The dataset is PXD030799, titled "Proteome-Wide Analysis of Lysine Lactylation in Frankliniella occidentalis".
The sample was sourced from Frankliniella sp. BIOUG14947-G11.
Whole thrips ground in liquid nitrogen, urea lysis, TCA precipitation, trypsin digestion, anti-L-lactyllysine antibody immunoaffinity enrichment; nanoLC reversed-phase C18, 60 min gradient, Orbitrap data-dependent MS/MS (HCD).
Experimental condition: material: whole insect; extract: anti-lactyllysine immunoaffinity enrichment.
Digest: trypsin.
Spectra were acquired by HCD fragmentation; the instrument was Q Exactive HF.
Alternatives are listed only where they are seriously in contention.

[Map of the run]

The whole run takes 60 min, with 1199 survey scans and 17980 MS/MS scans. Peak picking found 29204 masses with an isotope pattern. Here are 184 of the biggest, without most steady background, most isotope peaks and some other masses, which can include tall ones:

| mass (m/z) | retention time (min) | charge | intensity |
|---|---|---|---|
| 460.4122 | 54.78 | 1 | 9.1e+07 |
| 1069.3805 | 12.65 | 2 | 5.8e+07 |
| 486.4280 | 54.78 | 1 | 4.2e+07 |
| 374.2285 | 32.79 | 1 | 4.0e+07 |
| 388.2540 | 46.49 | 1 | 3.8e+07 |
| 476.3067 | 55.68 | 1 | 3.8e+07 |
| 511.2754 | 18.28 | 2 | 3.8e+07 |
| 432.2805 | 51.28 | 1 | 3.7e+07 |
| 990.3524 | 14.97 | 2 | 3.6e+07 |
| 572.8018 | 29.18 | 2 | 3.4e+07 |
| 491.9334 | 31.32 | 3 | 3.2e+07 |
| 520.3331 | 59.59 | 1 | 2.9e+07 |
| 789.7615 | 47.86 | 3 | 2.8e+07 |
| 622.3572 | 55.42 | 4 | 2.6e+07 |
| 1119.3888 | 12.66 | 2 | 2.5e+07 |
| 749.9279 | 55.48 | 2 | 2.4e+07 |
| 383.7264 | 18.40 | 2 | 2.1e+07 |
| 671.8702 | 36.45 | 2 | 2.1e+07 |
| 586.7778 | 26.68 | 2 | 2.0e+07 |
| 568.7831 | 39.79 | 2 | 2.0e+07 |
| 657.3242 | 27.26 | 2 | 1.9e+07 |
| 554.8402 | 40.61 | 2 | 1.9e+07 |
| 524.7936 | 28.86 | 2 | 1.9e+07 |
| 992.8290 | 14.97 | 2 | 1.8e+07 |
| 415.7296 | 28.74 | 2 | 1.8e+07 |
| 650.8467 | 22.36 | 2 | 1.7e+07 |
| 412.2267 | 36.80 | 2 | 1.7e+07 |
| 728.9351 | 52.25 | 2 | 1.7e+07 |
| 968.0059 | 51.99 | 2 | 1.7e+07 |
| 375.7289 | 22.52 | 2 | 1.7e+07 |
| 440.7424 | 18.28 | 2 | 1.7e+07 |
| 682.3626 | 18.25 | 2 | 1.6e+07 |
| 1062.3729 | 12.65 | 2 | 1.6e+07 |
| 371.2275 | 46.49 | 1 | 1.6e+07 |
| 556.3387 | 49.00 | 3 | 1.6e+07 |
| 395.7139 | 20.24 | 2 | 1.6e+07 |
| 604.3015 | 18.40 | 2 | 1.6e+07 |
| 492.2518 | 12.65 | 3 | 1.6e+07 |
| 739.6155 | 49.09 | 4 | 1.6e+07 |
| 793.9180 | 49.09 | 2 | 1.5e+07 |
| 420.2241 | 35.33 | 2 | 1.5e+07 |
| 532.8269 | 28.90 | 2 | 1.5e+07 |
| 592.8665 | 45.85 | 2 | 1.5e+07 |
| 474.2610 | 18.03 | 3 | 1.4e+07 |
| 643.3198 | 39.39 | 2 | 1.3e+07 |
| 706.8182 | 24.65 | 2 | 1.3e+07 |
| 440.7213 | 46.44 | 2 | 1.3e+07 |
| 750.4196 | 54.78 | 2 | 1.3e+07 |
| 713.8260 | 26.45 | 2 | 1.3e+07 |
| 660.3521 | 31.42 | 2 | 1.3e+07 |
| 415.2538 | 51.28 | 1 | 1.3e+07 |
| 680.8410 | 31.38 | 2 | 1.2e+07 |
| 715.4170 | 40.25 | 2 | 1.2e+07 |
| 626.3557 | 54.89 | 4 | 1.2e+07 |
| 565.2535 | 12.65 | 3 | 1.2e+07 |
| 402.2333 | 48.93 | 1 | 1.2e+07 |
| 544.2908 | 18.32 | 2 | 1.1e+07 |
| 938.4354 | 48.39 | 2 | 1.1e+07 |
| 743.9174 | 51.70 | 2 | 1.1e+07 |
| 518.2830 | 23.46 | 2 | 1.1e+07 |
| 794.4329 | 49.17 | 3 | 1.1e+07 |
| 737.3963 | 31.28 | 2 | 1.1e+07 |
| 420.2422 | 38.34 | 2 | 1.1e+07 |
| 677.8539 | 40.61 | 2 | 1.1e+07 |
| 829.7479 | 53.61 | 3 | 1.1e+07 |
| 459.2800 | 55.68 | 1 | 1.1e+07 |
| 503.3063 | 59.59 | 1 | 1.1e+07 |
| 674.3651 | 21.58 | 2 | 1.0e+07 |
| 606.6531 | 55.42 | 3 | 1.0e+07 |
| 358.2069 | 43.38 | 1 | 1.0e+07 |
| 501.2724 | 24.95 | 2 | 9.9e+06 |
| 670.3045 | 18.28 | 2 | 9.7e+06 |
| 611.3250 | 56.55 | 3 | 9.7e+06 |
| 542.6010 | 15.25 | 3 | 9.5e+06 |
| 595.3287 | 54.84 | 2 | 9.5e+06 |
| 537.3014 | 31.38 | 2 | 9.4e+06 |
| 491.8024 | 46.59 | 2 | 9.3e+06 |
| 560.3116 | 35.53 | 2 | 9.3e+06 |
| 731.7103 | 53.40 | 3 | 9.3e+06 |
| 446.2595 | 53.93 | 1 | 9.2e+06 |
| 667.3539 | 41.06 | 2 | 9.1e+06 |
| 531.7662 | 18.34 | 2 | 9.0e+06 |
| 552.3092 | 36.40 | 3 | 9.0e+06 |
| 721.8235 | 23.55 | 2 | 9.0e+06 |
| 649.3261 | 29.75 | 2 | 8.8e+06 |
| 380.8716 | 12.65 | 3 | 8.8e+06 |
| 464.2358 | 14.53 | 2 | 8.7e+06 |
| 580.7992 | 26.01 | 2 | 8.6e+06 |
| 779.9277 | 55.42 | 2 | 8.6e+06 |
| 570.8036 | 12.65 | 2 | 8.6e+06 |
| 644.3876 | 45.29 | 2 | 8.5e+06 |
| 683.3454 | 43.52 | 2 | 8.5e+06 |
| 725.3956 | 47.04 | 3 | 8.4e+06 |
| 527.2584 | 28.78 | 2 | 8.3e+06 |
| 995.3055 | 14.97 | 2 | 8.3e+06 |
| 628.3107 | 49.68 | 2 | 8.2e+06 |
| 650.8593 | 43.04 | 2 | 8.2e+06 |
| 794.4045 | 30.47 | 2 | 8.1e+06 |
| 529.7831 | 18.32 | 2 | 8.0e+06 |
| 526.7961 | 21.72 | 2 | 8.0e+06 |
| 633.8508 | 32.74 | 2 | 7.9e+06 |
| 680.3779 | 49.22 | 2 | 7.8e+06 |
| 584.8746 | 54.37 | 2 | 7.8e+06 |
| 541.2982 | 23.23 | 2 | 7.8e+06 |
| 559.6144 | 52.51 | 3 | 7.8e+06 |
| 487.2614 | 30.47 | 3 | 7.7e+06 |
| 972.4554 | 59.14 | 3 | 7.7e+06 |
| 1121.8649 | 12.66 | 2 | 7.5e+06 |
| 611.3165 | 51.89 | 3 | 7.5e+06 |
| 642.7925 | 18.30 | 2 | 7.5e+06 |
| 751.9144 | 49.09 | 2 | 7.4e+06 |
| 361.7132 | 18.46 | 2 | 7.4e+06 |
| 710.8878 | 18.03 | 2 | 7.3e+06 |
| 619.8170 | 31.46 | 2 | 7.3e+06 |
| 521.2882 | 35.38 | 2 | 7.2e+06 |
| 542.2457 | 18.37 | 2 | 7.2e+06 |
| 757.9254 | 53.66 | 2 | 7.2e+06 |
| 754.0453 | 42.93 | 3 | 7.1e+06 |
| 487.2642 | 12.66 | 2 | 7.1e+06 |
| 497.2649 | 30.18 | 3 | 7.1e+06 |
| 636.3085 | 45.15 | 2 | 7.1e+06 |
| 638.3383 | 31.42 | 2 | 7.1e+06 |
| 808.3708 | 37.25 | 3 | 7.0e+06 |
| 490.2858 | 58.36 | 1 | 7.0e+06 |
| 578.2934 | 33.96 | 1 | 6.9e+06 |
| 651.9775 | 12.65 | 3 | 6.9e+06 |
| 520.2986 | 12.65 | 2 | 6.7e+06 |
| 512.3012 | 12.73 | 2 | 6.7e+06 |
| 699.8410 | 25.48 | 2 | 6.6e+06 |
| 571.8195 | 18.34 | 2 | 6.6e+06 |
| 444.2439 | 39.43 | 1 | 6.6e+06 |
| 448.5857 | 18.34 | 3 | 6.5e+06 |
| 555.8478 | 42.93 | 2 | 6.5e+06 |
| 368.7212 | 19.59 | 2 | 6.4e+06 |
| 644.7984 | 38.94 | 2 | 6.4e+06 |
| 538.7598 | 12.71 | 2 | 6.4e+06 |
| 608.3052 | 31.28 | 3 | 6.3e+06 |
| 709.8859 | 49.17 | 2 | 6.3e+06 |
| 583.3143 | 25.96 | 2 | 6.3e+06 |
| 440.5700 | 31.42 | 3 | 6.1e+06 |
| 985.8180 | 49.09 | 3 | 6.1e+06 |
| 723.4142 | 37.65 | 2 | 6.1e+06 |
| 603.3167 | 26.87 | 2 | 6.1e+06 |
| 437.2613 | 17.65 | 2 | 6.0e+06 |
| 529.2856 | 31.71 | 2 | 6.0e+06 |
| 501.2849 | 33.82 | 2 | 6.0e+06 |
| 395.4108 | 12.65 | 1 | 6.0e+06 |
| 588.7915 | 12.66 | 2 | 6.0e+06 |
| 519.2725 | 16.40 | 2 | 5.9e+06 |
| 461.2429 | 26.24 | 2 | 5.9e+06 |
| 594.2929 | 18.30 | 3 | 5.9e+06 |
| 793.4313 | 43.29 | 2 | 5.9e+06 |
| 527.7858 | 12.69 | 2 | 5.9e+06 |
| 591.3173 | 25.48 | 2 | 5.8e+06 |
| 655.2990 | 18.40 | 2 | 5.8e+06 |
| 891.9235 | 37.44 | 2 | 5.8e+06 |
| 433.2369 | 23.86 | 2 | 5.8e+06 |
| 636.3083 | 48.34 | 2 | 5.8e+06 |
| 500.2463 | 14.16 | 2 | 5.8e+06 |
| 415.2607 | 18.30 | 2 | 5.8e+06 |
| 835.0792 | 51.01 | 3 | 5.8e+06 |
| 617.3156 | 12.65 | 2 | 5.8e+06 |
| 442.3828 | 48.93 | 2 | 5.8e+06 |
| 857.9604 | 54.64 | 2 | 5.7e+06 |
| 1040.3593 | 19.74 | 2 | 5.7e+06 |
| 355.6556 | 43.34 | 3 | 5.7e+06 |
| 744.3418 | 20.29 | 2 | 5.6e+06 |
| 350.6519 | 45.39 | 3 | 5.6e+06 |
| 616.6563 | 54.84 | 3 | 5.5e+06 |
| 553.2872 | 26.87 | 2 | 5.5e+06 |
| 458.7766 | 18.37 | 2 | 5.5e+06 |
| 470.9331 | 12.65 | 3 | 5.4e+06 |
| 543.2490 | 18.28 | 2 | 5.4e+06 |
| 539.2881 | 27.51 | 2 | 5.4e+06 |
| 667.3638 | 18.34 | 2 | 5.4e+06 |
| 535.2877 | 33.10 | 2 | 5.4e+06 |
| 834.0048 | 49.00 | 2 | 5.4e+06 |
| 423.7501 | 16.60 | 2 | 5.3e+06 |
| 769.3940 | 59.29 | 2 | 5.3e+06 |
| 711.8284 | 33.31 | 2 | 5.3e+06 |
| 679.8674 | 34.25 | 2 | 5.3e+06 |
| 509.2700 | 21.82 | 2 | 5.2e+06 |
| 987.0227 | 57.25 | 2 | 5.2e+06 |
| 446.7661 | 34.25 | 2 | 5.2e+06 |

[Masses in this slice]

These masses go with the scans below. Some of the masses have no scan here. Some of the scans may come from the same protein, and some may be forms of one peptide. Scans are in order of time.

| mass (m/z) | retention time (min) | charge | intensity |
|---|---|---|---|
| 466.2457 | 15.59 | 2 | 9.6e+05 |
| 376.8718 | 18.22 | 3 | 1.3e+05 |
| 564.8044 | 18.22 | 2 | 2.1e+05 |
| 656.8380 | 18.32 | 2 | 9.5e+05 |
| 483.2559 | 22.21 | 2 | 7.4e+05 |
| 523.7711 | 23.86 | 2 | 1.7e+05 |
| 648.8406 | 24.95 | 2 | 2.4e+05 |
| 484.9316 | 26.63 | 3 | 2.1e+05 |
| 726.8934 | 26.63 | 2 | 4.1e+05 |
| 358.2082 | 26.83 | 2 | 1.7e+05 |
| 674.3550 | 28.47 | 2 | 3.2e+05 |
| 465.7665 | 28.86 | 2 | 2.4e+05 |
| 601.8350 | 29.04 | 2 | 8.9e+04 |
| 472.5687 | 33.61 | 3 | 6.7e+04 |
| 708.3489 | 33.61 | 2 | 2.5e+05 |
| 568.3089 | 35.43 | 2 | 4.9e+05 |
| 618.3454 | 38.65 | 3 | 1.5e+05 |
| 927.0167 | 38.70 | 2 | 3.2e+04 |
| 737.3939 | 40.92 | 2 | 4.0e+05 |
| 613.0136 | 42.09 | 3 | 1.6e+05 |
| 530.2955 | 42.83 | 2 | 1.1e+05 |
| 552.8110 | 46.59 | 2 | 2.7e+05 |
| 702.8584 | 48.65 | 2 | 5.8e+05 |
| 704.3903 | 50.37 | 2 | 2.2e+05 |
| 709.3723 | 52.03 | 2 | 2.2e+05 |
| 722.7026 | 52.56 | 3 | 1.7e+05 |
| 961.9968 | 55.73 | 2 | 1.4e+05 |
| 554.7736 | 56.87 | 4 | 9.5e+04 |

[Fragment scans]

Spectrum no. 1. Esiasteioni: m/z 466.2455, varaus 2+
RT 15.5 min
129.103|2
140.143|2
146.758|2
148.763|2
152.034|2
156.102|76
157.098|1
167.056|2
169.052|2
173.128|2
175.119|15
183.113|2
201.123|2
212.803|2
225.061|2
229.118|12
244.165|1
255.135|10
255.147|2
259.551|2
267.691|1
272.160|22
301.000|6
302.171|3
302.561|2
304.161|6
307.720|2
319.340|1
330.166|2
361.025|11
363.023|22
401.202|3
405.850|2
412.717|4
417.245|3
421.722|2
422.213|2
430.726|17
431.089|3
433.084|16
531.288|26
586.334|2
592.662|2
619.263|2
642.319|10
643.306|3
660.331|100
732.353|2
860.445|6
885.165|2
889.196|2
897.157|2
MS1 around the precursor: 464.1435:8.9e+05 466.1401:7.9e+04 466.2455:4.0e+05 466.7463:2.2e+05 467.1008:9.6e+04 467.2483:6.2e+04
Ranking: {"AK[Lactyl]ENLER": "90%"}
Protein: Sodium/potassium-transporting ATPase subunit alpha (LOC113207579, A0A9C6TUB3, Frankliniella occidentalis)
Explained peaks: 175.12 = y1 | 304.16 = y2 | 417.25 = y3 | 531.29 = y4 | 660.33 = y5 | 860.45 = y6 | 430.73 = y6^2 | 272.16 = b2 | 401.20 = b3 | 642.32 = y5-H2O | 643.31 = y5-NH3 | 421.72 = y6-H2O^2 | 422.21 = y6-NH3^2 | 255.14 = b2-NH3 | 244.17 = a2 | 302.17 = int. K[Lactyl]E-CO | 330.17 = int. K[Lactyl]E

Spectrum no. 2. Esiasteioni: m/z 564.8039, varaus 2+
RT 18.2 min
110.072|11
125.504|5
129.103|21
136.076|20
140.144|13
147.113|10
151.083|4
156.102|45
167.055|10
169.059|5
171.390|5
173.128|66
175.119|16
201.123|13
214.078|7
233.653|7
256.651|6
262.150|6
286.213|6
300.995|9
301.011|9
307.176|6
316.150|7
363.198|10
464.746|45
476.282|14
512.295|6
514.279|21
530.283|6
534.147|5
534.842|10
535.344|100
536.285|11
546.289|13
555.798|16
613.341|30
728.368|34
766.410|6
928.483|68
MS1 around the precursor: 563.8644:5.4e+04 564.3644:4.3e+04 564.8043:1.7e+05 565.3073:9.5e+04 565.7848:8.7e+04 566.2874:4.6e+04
Ranking: {"TVK[Lactyl]DHLTSR": "90%"}
Protein: Alpha-1,4 glucan phosphorylase (LOC113206561, A0A6J1SCP9, Frankliniella occidentalis)
Explained peaks: 175.12 = y1 | 262.15 = y2 | 363.20 = y3 | 476.28 = y4 | 613.34 = y5 | 307.18 = y5^2 | 728.37 = y6 | 928.48 = y7 | 464.75 = y7^2 | 514.28 = y8^2 | 201.12 = b2 | 766.41 = b6 | 173.13 = a2 | 555.80 = precursor-H2O^2 | 316.15 = int. K[Lactyl]D | 110.07 = imm. H

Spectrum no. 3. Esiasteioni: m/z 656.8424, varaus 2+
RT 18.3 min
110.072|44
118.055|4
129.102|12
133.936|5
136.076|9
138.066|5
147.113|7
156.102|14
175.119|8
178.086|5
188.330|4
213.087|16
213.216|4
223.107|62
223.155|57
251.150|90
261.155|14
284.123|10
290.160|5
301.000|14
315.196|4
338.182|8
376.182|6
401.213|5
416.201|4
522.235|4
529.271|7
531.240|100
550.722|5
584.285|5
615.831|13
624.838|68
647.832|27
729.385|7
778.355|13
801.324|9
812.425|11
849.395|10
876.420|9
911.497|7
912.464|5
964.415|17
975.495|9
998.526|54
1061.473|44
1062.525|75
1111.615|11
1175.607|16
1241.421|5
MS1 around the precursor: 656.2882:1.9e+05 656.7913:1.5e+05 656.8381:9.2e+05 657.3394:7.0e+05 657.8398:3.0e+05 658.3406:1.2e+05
Ranking: {"HLSVM[Oxidation]K[Lactyl]GAPER": "90%"}
Protein: Sodium/potassium-transporting ATPase subunit alpha (LOC113207579, A0A9C6TUB3, Frankliniella occidentalis)
Explained peaks: 175.12 = y1 | 401.21 = y3 | 529.27 = y5 | 729.39 = y6 | 876.42 = y7 | 975.50 = y8 | 1062.53 = y9 | 1175.61 = y10 | 251.15 = b2 | 338.18 = b3 | 584.29 = b5 | 912.46 = b8 | 812.43 = y7-CH4SO | 911.50 = y8-CH4SO | 998.53 = y9-CH4SO | 1111.62 = y10-CH4SO | 223.16 = a2 | 624.84 = precursor-CH4SO^2 | 647.83 = precursor-H2O^2 | 110.07 = imm. H

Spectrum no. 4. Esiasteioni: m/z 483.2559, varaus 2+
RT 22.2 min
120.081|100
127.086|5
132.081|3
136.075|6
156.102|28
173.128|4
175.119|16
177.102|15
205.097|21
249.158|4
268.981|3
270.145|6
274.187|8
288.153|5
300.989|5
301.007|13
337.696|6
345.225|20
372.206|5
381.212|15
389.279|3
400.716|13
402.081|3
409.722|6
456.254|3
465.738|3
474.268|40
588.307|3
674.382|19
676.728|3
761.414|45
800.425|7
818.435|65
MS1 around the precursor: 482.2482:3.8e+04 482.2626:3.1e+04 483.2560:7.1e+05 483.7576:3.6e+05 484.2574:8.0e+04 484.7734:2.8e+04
Ranking: {"FGSK[Lactyl]EAVR": "90%"}
Protein: Alpha-1,4 glucan phosphorylase (LOC113206561, A0A6J1SCP9, Frankliniella occidentalis)
Explained peaks: 175.12 = y1 | 274.19 = y2 | 345.23 = y3 | 474.27 = y4 | 674.38 = y5 | 337.70 = y5^2 | 761.41 = y6 | 381.21 = y6^2 | 818.44 = y7 | 409.72 = y7^2 | 205.10 = b2 | 456.25 = y4-H2O | 372.21 = y6-H2O^2 | 800.43 = y7-H2O | 400.72 = y7-H2O^2 | 177.10 = a2 | 270.15 = int. SK[Lactyl]-H2O | 288.15 = int. SK[Lactyl] | 120.08 = imm. F

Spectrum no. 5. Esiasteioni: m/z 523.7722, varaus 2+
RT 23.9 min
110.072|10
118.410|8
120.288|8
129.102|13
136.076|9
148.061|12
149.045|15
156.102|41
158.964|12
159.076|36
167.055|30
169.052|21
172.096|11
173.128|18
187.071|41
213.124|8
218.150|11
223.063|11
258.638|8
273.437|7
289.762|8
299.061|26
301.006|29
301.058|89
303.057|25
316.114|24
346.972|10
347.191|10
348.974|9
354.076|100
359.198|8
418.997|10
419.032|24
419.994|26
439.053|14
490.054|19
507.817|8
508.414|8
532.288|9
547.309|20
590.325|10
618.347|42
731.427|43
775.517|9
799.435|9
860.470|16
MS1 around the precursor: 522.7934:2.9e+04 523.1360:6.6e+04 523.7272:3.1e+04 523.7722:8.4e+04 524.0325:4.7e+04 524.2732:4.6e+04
Ranking: {"DAELAK[Lactyl]EAK": "90%"}
Protein: Spectrin alpha chain isoform X1 (LOC113212330, A0A9C6U4H2, Frankliniella occidentalis)
Explained peaks: 218.15 = y2 | 347.19 = y3 | 547.31 = y4 | 618.35 = y5 | 731.43 = y6 | 860.47 = y7 | 187.07 = b2 | 316.11 = b3 | 129.10 = y1-H2O | 159.08 = a2

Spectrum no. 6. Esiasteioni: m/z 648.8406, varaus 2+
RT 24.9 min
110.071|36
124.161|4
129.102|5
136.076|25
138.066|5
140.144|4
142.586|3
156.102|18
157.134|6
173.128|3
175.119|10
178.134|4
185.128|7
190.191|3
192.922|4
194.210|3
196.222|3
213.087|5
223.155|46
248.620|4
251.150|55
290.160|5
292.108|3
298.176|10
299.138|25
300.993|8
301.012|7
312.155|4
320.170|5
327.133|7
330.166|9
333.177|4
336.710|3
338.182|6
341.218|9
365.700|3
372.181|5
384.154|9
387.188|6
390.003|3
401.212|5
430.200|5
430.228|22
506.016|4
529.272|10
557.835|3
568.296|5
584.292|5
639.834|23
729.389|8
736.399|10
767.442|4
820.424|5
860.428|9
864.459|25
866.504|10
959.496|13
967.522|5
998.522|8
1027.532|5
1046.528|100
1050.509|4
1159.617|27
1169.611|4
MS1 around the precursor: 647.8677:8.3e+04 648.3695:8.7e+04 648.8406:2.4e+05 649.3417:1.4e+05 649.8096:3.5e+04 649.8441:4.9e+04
Compared with scan 3, this peptide measures about 16.00 Da lighter. The peaks in common include that scan's b2, b3, y1, y3, y5 and y6. Moved by the same mass: scan 3's y7 to 860.43, y8 to 959.50, y9 to 1046.53, y10 to 1159.62.
Ranking: {"HLSVMK[Lactyl]GAPER": "90%"}
Protein: Sodium/potassium-transporting ATPase subunit alpha (LOC113207579, A0A9C6TUB3, Frankliniella occidentalis)
Explained peaks: 175.12 = y1 | 401.21 = y3 | 529.27 = y5 | 729.39 = y6 | 860.43 = y7 | 959.50 = y8 | 1046.53 = y9 | 1159.62 = y10 | 251.15 = b2 | 338.18 = b3 | 320.17 = b3-H2O | 223.16 = a2 | 639.83 = precursor-H2O^2 | 110.07 = imm. H

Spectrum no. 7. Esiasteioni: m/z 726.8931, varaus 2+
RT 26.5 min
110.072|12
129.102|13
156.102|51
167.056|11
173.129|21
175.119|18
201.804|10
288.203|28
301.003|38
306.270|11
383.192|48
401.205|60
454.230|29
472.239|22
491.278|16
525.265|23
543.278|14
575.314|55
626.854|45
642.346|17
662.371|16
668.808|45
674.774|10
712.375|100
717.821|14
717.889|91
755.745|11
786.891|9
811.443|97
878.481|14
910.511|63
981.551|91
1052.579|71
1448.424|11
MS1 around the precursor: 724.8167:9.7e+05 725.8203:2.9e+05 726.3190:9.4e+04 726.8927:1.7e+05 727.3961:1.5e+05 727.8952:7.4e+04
Ranking: {"EAK[Lactyl]AAVVHGTELR": "90%"}
Protein: Sodium/potassium-transporting ATPase subunit alpha (LOC113207579, A0A9C6TUB3, Frankliniella occidentalis)
Explained peaks: 175.12 = y1 | 288.20 = y2 | 575.31 = y5 | 712.38 = y6 | 811.44 = y7 | 910.51 = y8 | 981.55 = y9 | 491.28 = y9^2 | 1052.58 = y10 | 626.85 = y11^2 | 662.37 = y12^2 | 401.21 = b3 | 472.24 = b4 | 543.28 = b5 | 642.35 = b6 | 878.48 = b8 | 383.19 = b3-H2O | 454.23 = b4-H2O | 525.27 = b5-H2O | 717.89 = precursor-H2O^2 | 110.07 = imm. H

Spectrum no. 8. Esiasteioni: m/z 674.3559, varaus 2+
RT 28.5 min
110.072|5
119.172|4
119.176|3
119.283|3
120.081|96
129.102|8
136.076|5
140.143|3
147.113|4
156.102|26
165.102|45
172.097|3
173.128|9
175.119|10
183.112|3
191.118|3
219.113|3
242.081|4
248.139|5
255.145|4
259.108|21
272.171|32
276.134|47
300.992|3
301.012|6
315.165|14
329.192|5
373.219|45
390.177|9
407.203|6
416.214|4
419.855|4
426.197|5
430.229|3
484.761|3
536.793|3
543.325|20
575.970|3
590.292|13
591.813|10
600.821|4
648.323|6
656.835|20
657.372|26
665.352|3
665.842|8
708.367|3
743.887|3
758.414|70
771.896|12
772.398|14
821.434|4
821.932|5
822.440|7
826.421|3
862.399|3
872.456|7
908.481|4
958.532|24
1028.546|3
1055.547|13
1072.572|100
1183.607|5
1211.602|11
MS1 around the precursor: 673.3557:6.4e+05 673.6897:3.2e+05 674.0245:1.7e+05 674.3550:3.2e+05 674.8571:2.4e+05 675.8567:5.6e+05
Ranking: {"FQNK[Lactyl]TNGITPR": "90%"}
Protein: Alpha-1,4 glucan phosphorylase (LOC113206561, A0A6J1SCP9, Frankliniella occidentalis)
Explained peaks: 175.12 = y1 | 272.17 = y2 | 373.22 = y3 | 543.33 = y5 | 657.37 = y6 | 329.19 = y6^2 | 758.41 = y7 | 958.53 = y8 | 1072.57 = y9 | 536.79 = y9^2 | 600.82 = y10^2 | 276.13 = b2 | 390.18 = b3 | 590.29 = b4 | 862.40 = b7 | 255.15 = y2-NH3 | 1055.55 = y9-NH3 | 1183.61 = y10-NH3 | 591.81 = y10-H2O^2 | 259.11 = b2-NH3 | 248.14 = a2 | 665.35 = precursor-H2O^2 | 665.84 = precursor-NH3^2 | 315.17 = int. NK[Lactyl] | 416.21 = int. NK[Lactyl]T | 120.08 = imm. F

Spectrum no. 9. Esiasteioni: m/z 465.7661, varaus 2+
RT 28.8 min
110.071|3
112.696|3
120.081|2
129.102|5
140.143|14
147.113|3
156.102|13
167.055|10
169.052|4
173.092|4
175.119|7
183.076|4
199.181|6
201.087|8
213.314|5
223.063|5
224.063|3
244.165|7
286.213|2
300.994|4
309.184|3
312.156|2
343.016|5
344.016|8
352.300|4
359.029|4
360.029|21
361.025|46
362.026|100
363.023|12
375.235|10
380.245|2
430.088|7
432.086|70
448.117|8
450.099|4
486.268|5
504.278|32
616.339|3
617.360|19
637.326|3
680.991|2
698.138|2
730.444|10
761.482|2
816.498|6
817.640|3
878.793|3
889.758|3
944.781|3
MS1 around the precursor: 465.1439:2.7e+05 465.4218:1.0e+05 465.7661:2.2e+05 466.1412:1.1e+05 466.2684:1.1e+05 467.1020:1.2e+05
Ranking: {"EALIEK[Lactyl]R": "90%"}
Protein: Spectrin alpha chain isoform X1 (LOC113212330, A0A9C6U4H2, Frankliniella occidentalis)
Explained peaks: 175.12 = y1 | 375.24 = y2 | 504.28 = y3 | 617.36 = y4 | 309.18 = y4^2 | 730.44 = y5 | 201.09 = b2 | 486.27 = y3-H2O | 183.08 = b2-H2O | 173.09 = a2

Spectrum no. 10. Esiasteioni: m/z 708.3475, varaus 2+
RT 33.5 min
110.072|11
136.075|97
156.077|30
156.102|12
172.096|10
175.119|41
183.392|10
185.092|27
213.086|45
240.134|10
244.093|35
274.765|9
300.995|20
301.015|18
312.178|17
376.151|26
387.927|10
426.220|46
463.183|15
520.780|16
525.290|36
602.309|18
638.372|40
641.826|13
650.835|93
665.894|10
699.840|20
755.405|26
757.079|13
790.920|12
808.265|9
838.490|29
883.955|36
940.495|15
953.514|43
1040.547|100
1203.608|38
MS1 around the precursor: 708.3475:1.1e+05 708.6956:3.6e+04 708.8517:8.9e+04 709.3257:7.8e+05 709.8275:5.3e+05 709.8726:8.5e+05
Ranking: {"DPYSDK[Lactyl]LVNHR": "90%"}
Protein: Sodium/potassium-transporting ATPase subunit alpha (LOC113207579, A0A9C6TUB3, Frankliniella occidentalis)
Explained peaks: 175.12 = y1 | 312.18 = y2 | 426.22 = y3 | 525.29 = y4 | 638.37 = y5 | 838.49 = y6 | 953.51 = y7 | 1040.55 = y8 | 520.78 = y8^2 | 1203.61 = y9 | 602.31 = y9^2 | 650.84 = y10^2 | 213.09 = b2 | 376.15 = b3 | 463.18 = b4 | 641.83 = y10-H2O^2 | 185.09 = a2 | 699.84 = precursor-NH3^2 | 110.07 = imm. H | 136.08 = imm. Y

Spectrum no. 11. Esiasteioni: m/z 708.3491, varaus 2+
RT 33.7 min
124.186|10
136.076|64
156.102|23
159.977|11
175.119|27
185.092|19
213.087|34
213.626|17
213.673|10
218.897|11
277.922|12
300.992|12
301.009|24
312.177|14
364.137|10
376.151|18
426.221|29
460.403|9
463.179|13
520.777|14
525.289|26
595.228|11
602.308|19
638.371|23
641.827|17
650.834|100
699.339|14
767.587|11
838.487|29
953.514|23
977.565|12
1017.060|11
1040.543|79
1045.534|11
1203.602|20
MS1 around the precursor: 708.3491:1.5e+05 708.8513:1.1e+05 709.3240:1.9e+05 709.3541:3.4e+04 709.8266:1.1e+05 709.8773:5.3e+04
The same precursor as scan 10 and at about the same time. Shared peaks include that scan's y5, y6, y7, y8, y8^2, y9, y9^2 and y10^2.
Ranking: {"DPYSDK[Lactyl]LVNHR": "90%"}
Protein: Sodium/potassium-transporting ATPase subunit alpha (LOC113207579, A0A9C6TUB3, Frankliniella occidentalis)
Explained peaks: 175.12 = y1 | 312.18 = y2 | 426.22 = y3 | 525.29 = y4 | 638.37 = y5 | 838.49 = y6 | 953.51 = y7 | 1040.54 = y8 | 520.78 = y8^2 | 1203.60 = y9 | 602.31 = y9^2 | 650.83 = y10^2 | 213.09 = b2 | 376.15 = b3 | 463.18 = b4 | 641.83 = y10-H2O^2 | 185.09 = a2 | 699.34 = precursor-H2O^2 | 136.08 = imm. Y

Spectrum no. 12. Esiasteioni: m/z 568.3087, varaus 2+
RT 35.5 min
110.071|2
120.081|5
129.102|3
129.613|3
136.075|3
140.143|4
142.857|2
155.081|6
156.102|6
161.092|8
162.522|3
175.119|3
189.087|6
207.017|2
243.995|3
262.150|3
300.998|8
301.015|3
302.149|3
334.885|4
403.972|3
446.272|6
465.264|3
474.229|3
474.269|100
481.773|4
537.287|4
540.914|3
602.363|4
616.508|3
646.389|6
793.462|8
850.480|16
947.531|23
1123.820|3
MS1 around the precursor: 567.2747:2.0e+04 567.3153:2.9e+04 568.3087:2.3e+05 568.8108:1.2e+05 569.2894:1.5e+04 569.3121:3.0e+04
Ranking: {"TSPGFK[Lactyl]ALSR": "90%"}
Protein: Sodium/potassium-transporting ATPase subunit alpha (LOC113207579, A0A9C6TUB3, Frankliniella occidentalis)
Explained peaks: 175.12 = y1 | 262.15 = y2 | 446.27 = y4 | 646.39 = y5 | 793.46 = y6 | 850.48 = y7 | 947.53 = y8 | 474.27 = y8^2 | 189.09 = b2 | 465.26 = y8-H2O^2 | 161.09 = a2 | 155.08 = int. PG | 302.15 = int. PGF | 120.08 = imm. F

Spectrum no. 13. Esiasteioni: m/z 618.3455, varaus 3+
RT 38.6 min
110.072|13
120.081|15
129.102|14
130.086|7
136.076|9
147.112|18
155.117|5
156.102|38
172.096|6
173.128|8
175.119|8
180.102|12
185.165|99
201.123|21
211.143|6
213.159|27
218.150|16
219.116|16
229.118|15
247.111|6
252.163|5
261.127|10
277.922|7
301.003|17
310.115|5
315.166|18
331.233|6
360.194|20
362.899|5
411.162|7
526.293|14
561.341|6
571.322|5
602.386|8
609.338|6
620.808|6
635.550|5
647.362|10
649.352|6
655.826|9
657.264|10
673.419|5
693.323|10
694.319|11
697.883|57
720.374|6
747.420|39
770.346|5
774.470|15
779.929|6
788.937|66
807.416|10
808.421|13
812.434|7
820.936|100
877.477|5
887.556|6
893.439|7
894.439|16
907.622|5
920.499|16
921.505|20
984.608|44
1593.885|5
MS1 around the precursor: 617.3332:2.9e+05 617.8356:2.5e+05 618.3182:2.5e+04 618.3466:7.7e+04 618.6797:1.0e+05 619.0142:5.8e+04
Ranking: {"VIM[Oxidation]VTGDHPITAK[Lactyl]AIAK": "85%"}
Protein: Sodium/potassium-transporting ATPase subunit alpha (LOC113207579, A0A9C6TUB3, Frankliniella occidentalis)
Explained peaks: 147.11 = y1 | 218.15 = y2 | 331.23 = y3 | 602.39 = y5 | 673.42 = y6 | 774.47 = y7 | 887.56 = y8 | 984.61 = y9 | 561.34 = y10^2 | 647.36 = y12^2 | 697.88 = y13^2 | 747.42 = y14^2 | 820.94 = y15^2 | 877.48 = y16^2 | 213.16 = b2 | 360.19 = b3 | 129.10 = y1-H2O | 130.09 = y1-NH3 | 201.12 = y2-NH3 | 788.94 = y15-CH4SO^2 | 185.17 = a2 | 211.14 = int. PI | 219.12 = int. M[Oxidation]V-CO | 247.11 = int. M[Oxidation]V | 261.13 = int. IM[Oxidation] | 310.12 = int. GDH | 411.16 = int. TGDH | 110.07 = imm. H

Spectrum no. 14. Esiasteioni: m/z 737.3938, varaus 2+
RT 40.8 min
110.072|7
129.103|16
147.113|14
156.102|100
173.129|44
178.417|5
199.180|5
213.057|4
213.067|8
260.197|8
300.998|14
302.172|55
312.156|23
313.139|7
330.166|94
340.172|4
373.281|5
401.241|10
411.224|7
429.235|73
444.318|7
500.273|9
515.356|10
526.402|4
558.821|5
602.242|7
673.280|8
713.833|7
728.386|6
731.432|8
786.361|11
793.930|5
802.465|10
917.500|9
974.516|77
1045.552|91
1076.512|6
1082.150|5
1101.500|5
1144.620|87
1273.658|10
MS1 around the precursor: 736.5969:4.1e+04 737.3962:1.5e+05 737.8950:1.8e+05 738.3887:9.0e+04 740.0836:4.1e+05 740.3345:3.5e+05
Ranking: {"K[Lactyl]EVAGDASEAALLK": "90%"}
Protein: Sodium/potassium-transporting ATPase subunit alpha (LOC113207579, A0A9C6TUB3, Frankliniella occidentalis)
Explained peaks: 147.11 = y1 | 260.20 = y2 | 373.28 = y3 | 444.32 = y4 | 515.36 = y5 | 731.43 = y7 | 802.47 = y8 | 917.50 = y9 | 974.52 = y10 | 1045.55 = y11 | 1144.62 = y12 | 1273.66 = y13 | 330.17 = b2 | 429.24 = b3 | 500.27 = b4 | 1101.50 = b11 | 129.10 = y1-H2O | 312.16 = b2-H2O | 313.14 = b2-NH3 | 411.22 = b3-H2O | 173.13 = a1 | 302.17 = a2 | 401.24 = a3 | 728.39 = precursor-H2O^2

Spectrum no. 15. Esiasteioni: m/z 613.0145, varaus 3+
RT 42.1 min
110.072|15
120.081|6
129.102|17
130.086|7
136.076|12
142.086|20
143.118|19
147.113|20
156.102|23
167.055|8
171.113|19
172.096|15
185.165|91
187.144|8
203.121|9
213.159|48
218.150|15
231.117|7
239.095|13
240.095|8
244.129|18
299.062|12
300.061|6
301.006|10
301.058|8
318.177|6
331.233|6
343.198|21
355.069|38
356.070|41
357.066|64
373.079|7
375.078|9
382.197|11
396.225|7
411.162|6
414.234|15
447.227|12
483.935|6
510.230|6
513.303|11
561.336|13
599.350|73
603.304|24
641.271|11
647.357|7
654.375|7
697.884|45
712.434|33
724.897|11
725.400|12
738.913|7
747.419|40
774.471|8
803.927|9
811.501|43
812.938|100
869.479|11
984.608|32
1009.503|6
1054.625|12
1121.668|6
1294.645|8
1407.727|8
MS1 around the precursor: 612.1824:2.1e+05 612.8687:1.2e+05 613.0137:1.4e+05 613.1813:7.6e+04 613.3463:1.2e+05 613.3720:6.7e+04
Compared with scan 13, the neutral mass is about 15.99 Da lighter. Recurring here: scan 13's y2, y3, y7, y9, y10^2, y12^2, y13^2 and y14^2. Moved by the same mass, divided by the ion's charge: scan 13's y15^2 to 812.94, y16^2 to 869.48.
Ranking: {"VIMVTGDHPITAK[Lactyl]AIAK": "80%"}
Protein: Sodium/potassium-transporting ATPase subunit alpha (LOC113207579, A0A9C6TUB3, Frankliniella occidentalis), if the peptide is right
Explained peaks: 147.11 = y1 | 218.15 = y2 | 331.23 = y3 | 774.47 = y7 | 984.61 = y9 | 1121.67 = y10 | 561.34 = y10^2 | 647.36 = y12^2 | 697.88 = y13^2 | 747.42 = y14^2 | 812.94 = y15^2 | 869.48 = y16^2 | 213.16 = b2 | 129.10 = y1-H2O | 130.09 = y1-NH3 | 803.93 = y15-H2O^2 | 185.17 = a2 | 343.20 = int. AK[Lactyl]A | 411.16 = int. TGDH | 110.07 = imm. H

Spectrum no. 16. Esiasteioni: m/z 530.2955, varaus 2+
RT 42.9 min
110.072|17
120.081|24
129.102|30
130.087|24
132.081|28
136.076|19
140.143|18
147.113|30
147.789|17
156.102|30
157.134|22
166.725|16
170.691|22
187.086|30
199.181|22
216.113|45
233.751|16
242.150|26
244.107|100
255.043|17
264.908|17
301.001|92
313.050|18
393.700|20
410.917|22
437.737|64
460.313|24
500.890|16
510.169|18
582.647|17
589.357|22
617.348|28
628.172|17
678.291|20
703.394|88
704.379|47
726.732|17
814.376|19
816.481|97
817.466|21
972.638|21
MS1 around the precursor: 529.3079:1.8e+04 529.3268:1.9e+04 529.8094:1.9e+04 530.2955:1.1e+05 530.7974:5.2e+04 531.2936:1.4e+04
Ranking: {"GWINEK[Lactyl]LK": "90%"}
Protein: Spectrin alpha chain isoform X1 (LOC113212330, A0A9C6U4H2, Frankliniella occidentalis)
Explained peaks: 147.11 = y1 | 460.31 = y3 | 589.36 = y4 | 703.39 = y5 | 816.48 = y6 | 244.11 = b2 | 129.10 = y1-H2O | 130.09 = y1-NH3 | 216.11 = a2

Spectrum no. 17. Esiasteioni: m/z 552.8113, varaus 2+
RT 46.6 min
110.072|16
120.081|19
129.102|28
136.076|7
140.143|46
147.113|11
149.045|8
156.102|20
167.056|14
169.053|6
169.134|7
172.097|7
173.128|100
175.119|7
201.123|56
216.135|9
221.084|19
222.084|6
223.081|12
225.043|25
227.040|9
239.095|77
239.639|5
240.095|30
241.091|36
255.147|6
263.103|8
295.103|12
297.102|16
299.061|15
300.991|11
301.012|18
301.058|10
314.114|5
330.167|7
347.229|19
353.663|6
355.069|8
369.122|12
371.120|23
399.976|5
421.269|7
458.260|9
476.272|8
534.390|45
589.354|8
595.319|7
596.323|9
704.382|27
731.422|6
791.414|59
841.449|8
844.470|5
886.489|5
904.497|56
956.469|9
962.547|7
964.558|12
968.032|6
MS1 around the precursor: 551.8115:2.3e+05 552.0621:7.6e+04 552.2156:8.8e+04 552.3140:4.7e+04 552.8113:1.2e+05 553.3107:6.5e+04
Ranking: {"SLLSDIEK[Lactyl]K": "90%"}
Protein: Stress-induced-phosphoprotein 1 (LOC113208370, A0A6J1SIQ2, Frankliniella occidentalis)
Explained peaks: 147.11 = y1 | 347.23 = y2 | 476.27 = y3 | 589.35 = y4 | 704.38 = y5 | 791.41 = y6 | 904.50 = y7 | 201.12 = b2 | 129.10 = y1-H2O | 458.26 = y3-H2O | 886.49 = y7-H2O | 173.13 = a2

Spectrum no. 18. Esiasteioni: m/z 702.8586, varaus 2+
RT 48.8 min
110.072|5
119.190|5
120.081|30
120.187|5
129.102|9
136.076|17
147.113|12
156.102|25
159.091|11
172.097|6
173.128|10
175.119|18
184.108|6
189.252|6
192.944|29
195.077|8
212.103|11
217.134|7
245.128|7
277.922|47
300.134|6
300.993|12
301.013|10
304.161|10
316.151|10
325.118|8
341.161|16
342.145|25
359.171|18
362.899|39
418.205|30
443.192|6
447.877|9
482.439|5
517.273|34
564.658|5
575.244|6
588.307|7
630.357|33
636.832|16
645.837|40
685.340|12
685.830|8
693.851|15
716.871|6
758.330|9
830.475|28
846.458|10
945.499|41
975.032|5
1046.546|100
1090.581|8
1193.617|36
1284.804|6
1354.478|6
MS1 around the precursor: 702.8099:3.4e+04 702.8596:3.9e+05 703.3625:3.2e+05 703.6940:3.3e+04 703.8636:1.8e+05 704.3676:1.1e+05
Ranking: {"NPFTDK[Lactyl]LVNER": "90%"}
Protein: a variant or close relative of Sodium/potassium-transporting ATPase subunit alpha (LOC113207579, A0A9C6TUB3, Frankliniella occidentalis)
Explained peaks: 175.12 = y1 | 304.16 = y2 | 418.21 = y3 | 517.27 = y4 | 630.36 = y5 | 830.48 = y6 | 945.50 = y7 | 1046.55 = y8 | 1193.62 = y9 | 645.84 = y10^2 | 212.10 = b2 | 359.17 = b3 | 575.24 = b5 | 588.31 = y9-H2O^2 | 636.83 = y10-H2O^2 | 195.08 = b2-NH3 | 341.16 = b3-H2O | 342.15 = b3-NH3 | 443.19 = b4-NH3 | 758.33 = b6-NH3 | 184.11 = a2 | 693.85 = precursor-H2O^2 | 217.13 = int. PF-CO | 245.13 = int. PF | 316.15 = int. DK[Lactyl] | 120.08 = imm. F

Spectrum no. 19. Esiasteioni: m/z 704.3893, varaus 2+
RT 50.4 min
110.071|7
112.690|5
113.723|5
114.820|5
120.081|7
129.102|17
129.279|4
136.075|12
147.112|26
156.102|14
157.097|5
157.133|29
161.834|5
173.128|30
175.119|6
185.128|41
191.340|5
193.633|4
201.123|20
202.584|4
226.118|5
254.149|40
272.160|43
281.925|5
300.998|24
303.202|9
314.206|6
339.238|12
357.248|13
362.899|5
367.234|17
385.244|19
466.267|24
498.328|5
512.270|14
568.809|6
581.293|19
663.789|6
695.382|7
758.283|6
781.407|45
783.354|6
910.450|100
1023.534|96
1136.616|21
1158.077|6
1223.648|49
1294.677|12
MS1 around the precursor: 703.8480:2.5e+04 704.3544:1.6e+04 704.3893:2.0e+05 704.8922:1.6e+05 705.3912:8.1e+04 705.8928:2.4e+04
Ranking: {"LASLLEK[Lactyl]DYGVK": "90%"}
Protein: Alpha-1,4 glucan phosphorylase (LOC113206561, A0A6J1SCP9, Frankliniella occidentalis)
Explained peaks: 147.11 = y1 | 303.20 = y3 | 466.27 = y4 | 581.29 = y5 | 781.41 = y6 | 910.45 = y7 | 1023.53 = y8 | 512.27 = y8^2 | 1136.62 = y9 | 568.81 = y9^2 | 1223.65 = y10 | 1294.68 = y11 | 185.13 = b2 | 272.16 = b3 | 385.24 = b4 | 498.33 = b5 | 129.10 = y1-H2O | 254.15 = b3-H2O | 367.23 = b4-H2O | 157.13 = a2 | 357.25 = a4 | 695.38 = precursor-H2O^2 | 157.10 = int. GV | 173.13 = int. SL-CO | 201.12 = int. SL | 314.21 = int. SLL | 136.08 = imm. Y

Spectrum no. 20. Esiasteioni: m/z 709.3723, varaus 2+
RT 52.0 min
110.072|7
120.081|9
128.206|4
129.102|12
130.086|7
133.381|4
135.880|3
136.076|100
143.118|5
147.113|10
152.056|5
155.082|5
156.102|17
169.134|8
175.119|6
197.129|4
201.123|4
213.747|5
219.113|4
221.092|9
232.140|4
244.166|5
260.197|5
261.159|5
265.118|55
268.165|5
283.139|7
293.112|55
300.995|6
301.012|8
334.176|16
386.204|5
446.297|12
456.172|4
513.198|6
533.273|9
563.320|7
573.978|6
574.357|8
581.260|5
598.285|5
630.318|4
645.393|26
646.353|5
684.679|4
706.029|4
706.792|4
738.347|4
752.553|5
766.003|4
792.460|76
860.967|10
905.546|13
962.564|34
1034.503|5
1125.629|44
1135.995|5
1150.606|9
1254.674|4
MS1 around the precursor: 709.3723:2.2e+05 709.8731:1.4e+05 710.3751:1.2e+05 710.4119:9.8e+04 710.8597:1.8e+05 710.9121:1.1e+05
Ranking: {"YEYGIFAQK[Carboxymethyl]IK": "75%"}
Protein: Alpha-1,4 glucan phosphorylase (LOC113206561, A0A6J1SCP9, Frankliniella occidentalis), if the peptide is right
Explained peaks: 147.11 = y1 | 260.20 = y2 | 446.30 = y3 | 574.36 = y4 | 645.39 = y5 | 792.46 = y6 | 905.55 = y7 | 962.56 = y8 | 1125.63 = y9 | 563.32 = y9^2 | 1254.67 = y10 | 293.11 = b2 | 456.17 = b3 | 513.20 = b4 | 129.10 = y1-H2O | 130.09 = y1-NH3 | 265.12 = a2 | 219.11 = int. FA | 221.09 = int. YG | 261.16 = int. IF | 334.18 = int. YGI | 386.20 = int. AQK[Carboxymethyl] | 533.27 = int. FAQK[Carboxymethyl] | 120.08 = imm. F | 136.08 = imm. Y

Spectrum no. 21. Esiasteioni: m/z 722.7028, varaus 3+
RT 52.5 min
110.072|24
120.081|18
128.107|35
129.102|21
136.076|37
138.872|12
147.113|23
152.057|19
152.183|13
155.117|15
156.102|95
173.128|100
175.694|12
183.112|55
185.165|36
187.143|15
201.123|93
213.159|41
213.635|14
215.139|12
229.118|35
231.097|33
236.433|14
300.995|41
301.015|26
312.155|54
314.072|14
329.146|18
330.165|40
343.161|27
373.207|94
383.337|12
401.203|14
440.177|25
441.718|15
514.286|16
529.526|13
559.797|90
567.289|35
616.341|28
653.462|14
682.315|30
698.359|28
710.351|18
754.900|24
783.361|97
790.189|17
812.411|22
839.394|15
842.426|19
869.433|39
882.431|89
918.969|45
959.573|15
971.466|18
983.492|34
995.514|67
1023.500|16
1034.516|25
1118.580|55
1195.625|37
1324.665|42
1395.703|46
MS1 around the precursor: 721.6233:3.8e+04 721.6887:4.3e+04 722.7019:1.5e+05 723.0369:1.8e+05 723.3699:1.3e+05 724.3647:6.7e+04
Ranking: {"VTEVNDLAEK[Lactyl]LVTDGHPEK": "90%"}
Protein: Spectrin alpha chain isoform X1 (LOC113212330, A0A9C6U4H2, Frankliniella occidentalis)
Explained peaks: 147.11 = y1 | 373.21 = y3 | 567.29 = y5 | 682.32 = y6 | 783.36 = y7 | 882.43 = y8 | 441.72 = y8^2 | 995.51 = y9 | 1195.63 = y10 | 1324.67 = y11 | 1395.70 = y12 | 698.36 = y12^2 | 754.90 = y13^2 | 812.41 = y14^2 | 869.43 = y15^2 | 918.97 = y16^2 | 983.49 = y17^2 | 201.12 = b2 | 330.17 = b3 | 842.43 = b8 | 971.47 = b9 | 129.10 = y1-H2O | 183.11 = b2-H2O | 312.16 = b3-H2O | 173.13 = a2 | 185.17 = int. LV-CO | 213.16 = int. LV | 229.12 = int. EV | 231.10 = int. TE | 329.15 = int. VND | 343.16 = int. EVN | 401.20 = int. AEK[Lactyl] | 514.29 = int. LAEK[Lactyl] | 110.07 = imm. H

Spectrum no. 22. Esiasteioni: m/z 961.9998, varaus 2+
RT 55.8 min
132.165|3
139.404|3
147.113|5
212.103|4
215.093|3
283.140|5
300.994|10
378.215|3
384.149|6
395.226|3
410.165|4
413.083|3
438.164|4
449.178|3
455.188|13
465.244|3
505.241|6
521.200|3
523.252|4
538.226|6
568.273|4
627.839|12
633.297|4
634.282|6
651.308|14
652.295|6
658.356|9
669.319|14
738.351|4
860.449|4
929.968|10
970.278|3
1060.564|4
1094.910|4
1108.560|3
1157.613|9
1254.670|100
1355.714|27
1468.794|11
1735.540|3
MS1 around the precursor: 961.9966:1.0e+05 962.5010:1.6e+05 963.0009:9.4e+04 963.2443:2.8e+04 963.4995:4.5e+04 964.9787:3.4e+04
Ranking: {"DGPNALTPPK[Lactyl]TTPEWVK": "90%"}
Protein: Sodium/potassium-transporting ATPase subunit alpha (LOC113207579, A0A9C6TUB3, Frankliniella occidentalis)
Explained peaks: 147.11 = y1 | 658.36 = y5 | 860.45 = y7 | 1060.56 = y8 | 1157.61 = y9 | 1254.67 = y10 | 627.84 = y10^2 | 1355.71 = y11 | 1468.79 = y12 | 384.15 = b4 | 455.19 = b5 | 568.27 = b6 | 669.32 = b7 | 438.16 = b5-NH3 | 651.31 = b7-H2O | 652.30 = b7-NH3 | 212.10 = int. PN | 283.14 = int. PNA | 395.23 = int. PPK[Lactyl]

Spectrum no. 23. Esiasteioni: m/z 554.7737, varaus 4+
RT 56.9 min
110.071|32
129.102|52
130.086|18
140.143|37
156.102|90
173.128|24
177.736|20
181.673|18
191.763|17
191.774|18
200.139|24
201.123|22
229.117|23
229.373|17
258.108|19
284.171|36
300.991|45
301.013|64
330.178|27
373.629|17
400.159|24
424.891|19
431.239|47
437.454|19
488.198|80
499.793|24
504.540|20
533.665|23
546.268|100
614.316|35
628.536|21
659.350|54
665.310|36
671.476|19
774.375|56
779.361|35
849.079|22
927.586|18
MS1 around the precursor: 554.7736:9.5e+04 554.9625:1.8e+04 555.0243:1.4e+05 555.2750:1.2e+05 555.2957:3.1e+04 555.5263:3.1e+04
Ranking: {"K[Lactyl]GDDLDDLKQELDIDFHK": "35%"}
Protein: Sodium/potassium-transporting ATPase subunit alpha (LOC113207579, A0A9C6TUB3, Frankliniella occidentalis), if the peptide is right
Explained peaks: 284.17 = y2 | 431.24 = y3 | 546.27 = y4 | 659.35 = y5 | 330.18 = y5^2 | 774.38 = y6 | 424.89 = y10^3 | 488.20 = b4 | 665.31 = b11^2 | 779.36 = b13^2 | 129.10 = y1-H2O | 130.09 = y1-NH3 | 173.13 = a1 | 201.12 = int. DL-CO | 229.12 = int. DL | 258.11 = int. QE | 400.16 = int. DFH | 110.07 = imm. H

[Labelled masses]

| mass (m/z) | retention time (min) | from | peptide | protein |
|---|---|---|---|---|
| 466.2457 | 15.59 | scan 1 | AK[Lactyl]ENLER | Sodium/potassium-transporting ATPase subunit alpha (A0A9C6TUB3) |
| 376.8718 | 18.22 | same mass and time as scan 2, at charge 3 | TVK[Lactyl]DHLTSR | Alpha-1,4 glucan phosphorylase (A0A6J1SCP9) |
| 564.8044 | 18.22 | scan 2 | TVK[Lactyl]DHLTSR | Alpha-1,4 glucan phosphorylase (A0A6J1SCP9) |
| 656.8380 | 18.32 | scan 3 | HLSVM[Oxidation]K[Lactyl]GAPER | Sodium/potassium-transporting ATPase subunit alpha (A0A9C6TUB3) |
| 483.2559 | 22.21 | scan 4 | FGSK[Lactyl]EAVR | Alpha-1,4 glucan phosphorylase (A0A6J1SCP9) |
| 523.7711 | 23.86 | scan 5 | DAELAK[Lactyl]EAK | Spectrin alpha chain isoform X1 (A0A9C6U4H2) |
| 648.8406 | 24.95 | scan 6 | HLSVMK[Lactyl]GAPER | Sodium/potassium-transporting ATPase subunit alpha (A0A9C6TUB3) |
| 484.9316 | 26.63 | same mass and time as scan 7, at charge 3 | EAK[Lactyl]AAVVHGTELR | Sodium/potassium-transporting ATPase subunit alpha (A0A9C6TUB3) |
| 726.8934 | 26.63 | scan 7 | EAK[Lactyl]AAVVHGTELR | Sodium/potassium-transporting ATPase subunit alpha (A0A9C6TUB3) |
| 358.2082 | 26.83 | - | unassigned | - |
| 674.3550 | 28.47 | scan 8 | FQNK[Lactyl]TNGITPR | Alpha-1,4 glucan phosphorylase (A0A6J1SCP9) |
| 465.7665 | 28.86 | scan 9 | EALIEK[Lactyl]R | Spectrin alpha chain isoform X1 (A0A9C6U4H2) |
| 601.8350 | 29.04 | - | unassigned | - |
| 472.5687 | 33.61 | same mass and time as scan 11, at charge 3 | DPYSDK[Lactyl]LVNHR | Sodium/potassium-transporting ATPase subunit alpha (A0A9C6TUB3) |
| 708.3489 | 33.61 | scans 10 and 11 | DPYSDK[Lactyl]LVNHR | Sodium/potassium-transporting ATPase subunit alpha (A0A9C6TUB3) |
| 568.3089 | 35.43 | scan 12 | TSPGFK[Lactyl]ALSR | Sodium/potassium-transporting ATPase subunit alpha (A0A9C6TUB3) |
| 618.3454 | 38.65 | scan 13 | VIM[Oxidation]VTGDHPITAK[Lactyl]AIAK | Sodium/potassium-transporting ATPase subunit alpha (A0A9C6TUB3) |
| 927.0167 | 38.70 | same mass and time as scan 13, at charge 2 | VIM[Oxidation]VTGDHPITAK[Lactyl]AIAK | Sodium/potassium-transporting ATPase subunit alpha (A0A9C6TUB3) |
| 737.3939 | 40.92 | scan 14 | K[Lactyl]EVAGDASEAALLK | Sodium/potassium-transporting ATPase subunit alpha (A0A9C6TUB3) |
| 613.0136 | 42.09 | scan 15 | VIMVTGDHPITAK[Lactyl]AIAK (uncertain) | Sodium/potassium-transporting ATPase subunit alpha (A0A9C6TUB3), if the peptide is right |
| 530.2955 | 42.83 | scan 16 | GWINEK[Lactyl]LK | Spectrin alpha chain isoform X1 (A0A9C6U4H2) |
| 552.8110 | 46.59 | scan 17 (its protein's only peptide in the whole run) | SLLSDIEK[Lactyl]K | Stress-induced-phosphoprotein 1 (A0A6J1SIQ2) (rests on one peptide) |
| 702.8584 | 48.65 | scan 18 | NPFTDK[Lactyl]LVNER | a variant or close relative of Sodium/potassium-transporting ATPase subunit alpha (A0A9C6TUB3) |
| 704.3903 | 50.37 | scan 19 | LASLLEK[Lactyl]DYGVK | Alpha-1,4 glucan phosphorylase (A0A6J1SCP9) |
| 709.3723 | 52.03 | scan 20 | YEYGIFAQK[Carboxymethyl]IK (uncertain) | Alpha-1,4 glucan phosphorylase (A0A6J1SCP9), if the peptide is right |
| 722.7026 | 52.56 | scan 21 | VTEVNDLAEK[Lactyl]LVTDGHPEK | Spectrin alpha chain isoform X1 (A0A9C6U4H2) |
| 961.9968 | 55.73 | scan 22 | DGPNALTPPK[Lactyl]TTPEWVK | Sodium/potassium-transporting ATPase subunit alpha (A0A9C6TUB3) |
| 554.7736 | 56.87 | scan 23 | K[Lactyl]GDDLDDLKQELDIDFHK (only a guess) | Sodium/potassium-transporting ATPase subunit alpha (A0A9C6TUB3), if the peptide is right |

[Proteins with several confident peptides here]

- Scans 1, 3, 6, 7, 10, 11, 12, 13, 14, 18 and 22: 9 peptides of Sodium/potassium-transporting ATPase subunit alpha (LOC113207579, A0A9C6TUB3, Frankliniella occidentalis) or of its close relatives. Scans 15 and 23 may belong here too.
- Scans 2, 4, 8 and 19: 4 peptides of Alpha-1,4 glucan phosphorylase (LOC113206561, A0A6J1SCP9, Frankliniella occidentalis). These scans cover residues 59-67, 317-324, 480-490 and 546-557 of its 847 residues. Scan 20 may belong here too.
- Scans 5, 9, 16 and 21: 4 peptides of Spectrin alpha chain isoform X1 (LOC113212330, A0A9C6U4H2, Frankliniella occidentalis). These scans cover residues 209-227, 591-598, 1501-1507 and 2153-2161 of its 2438 residues.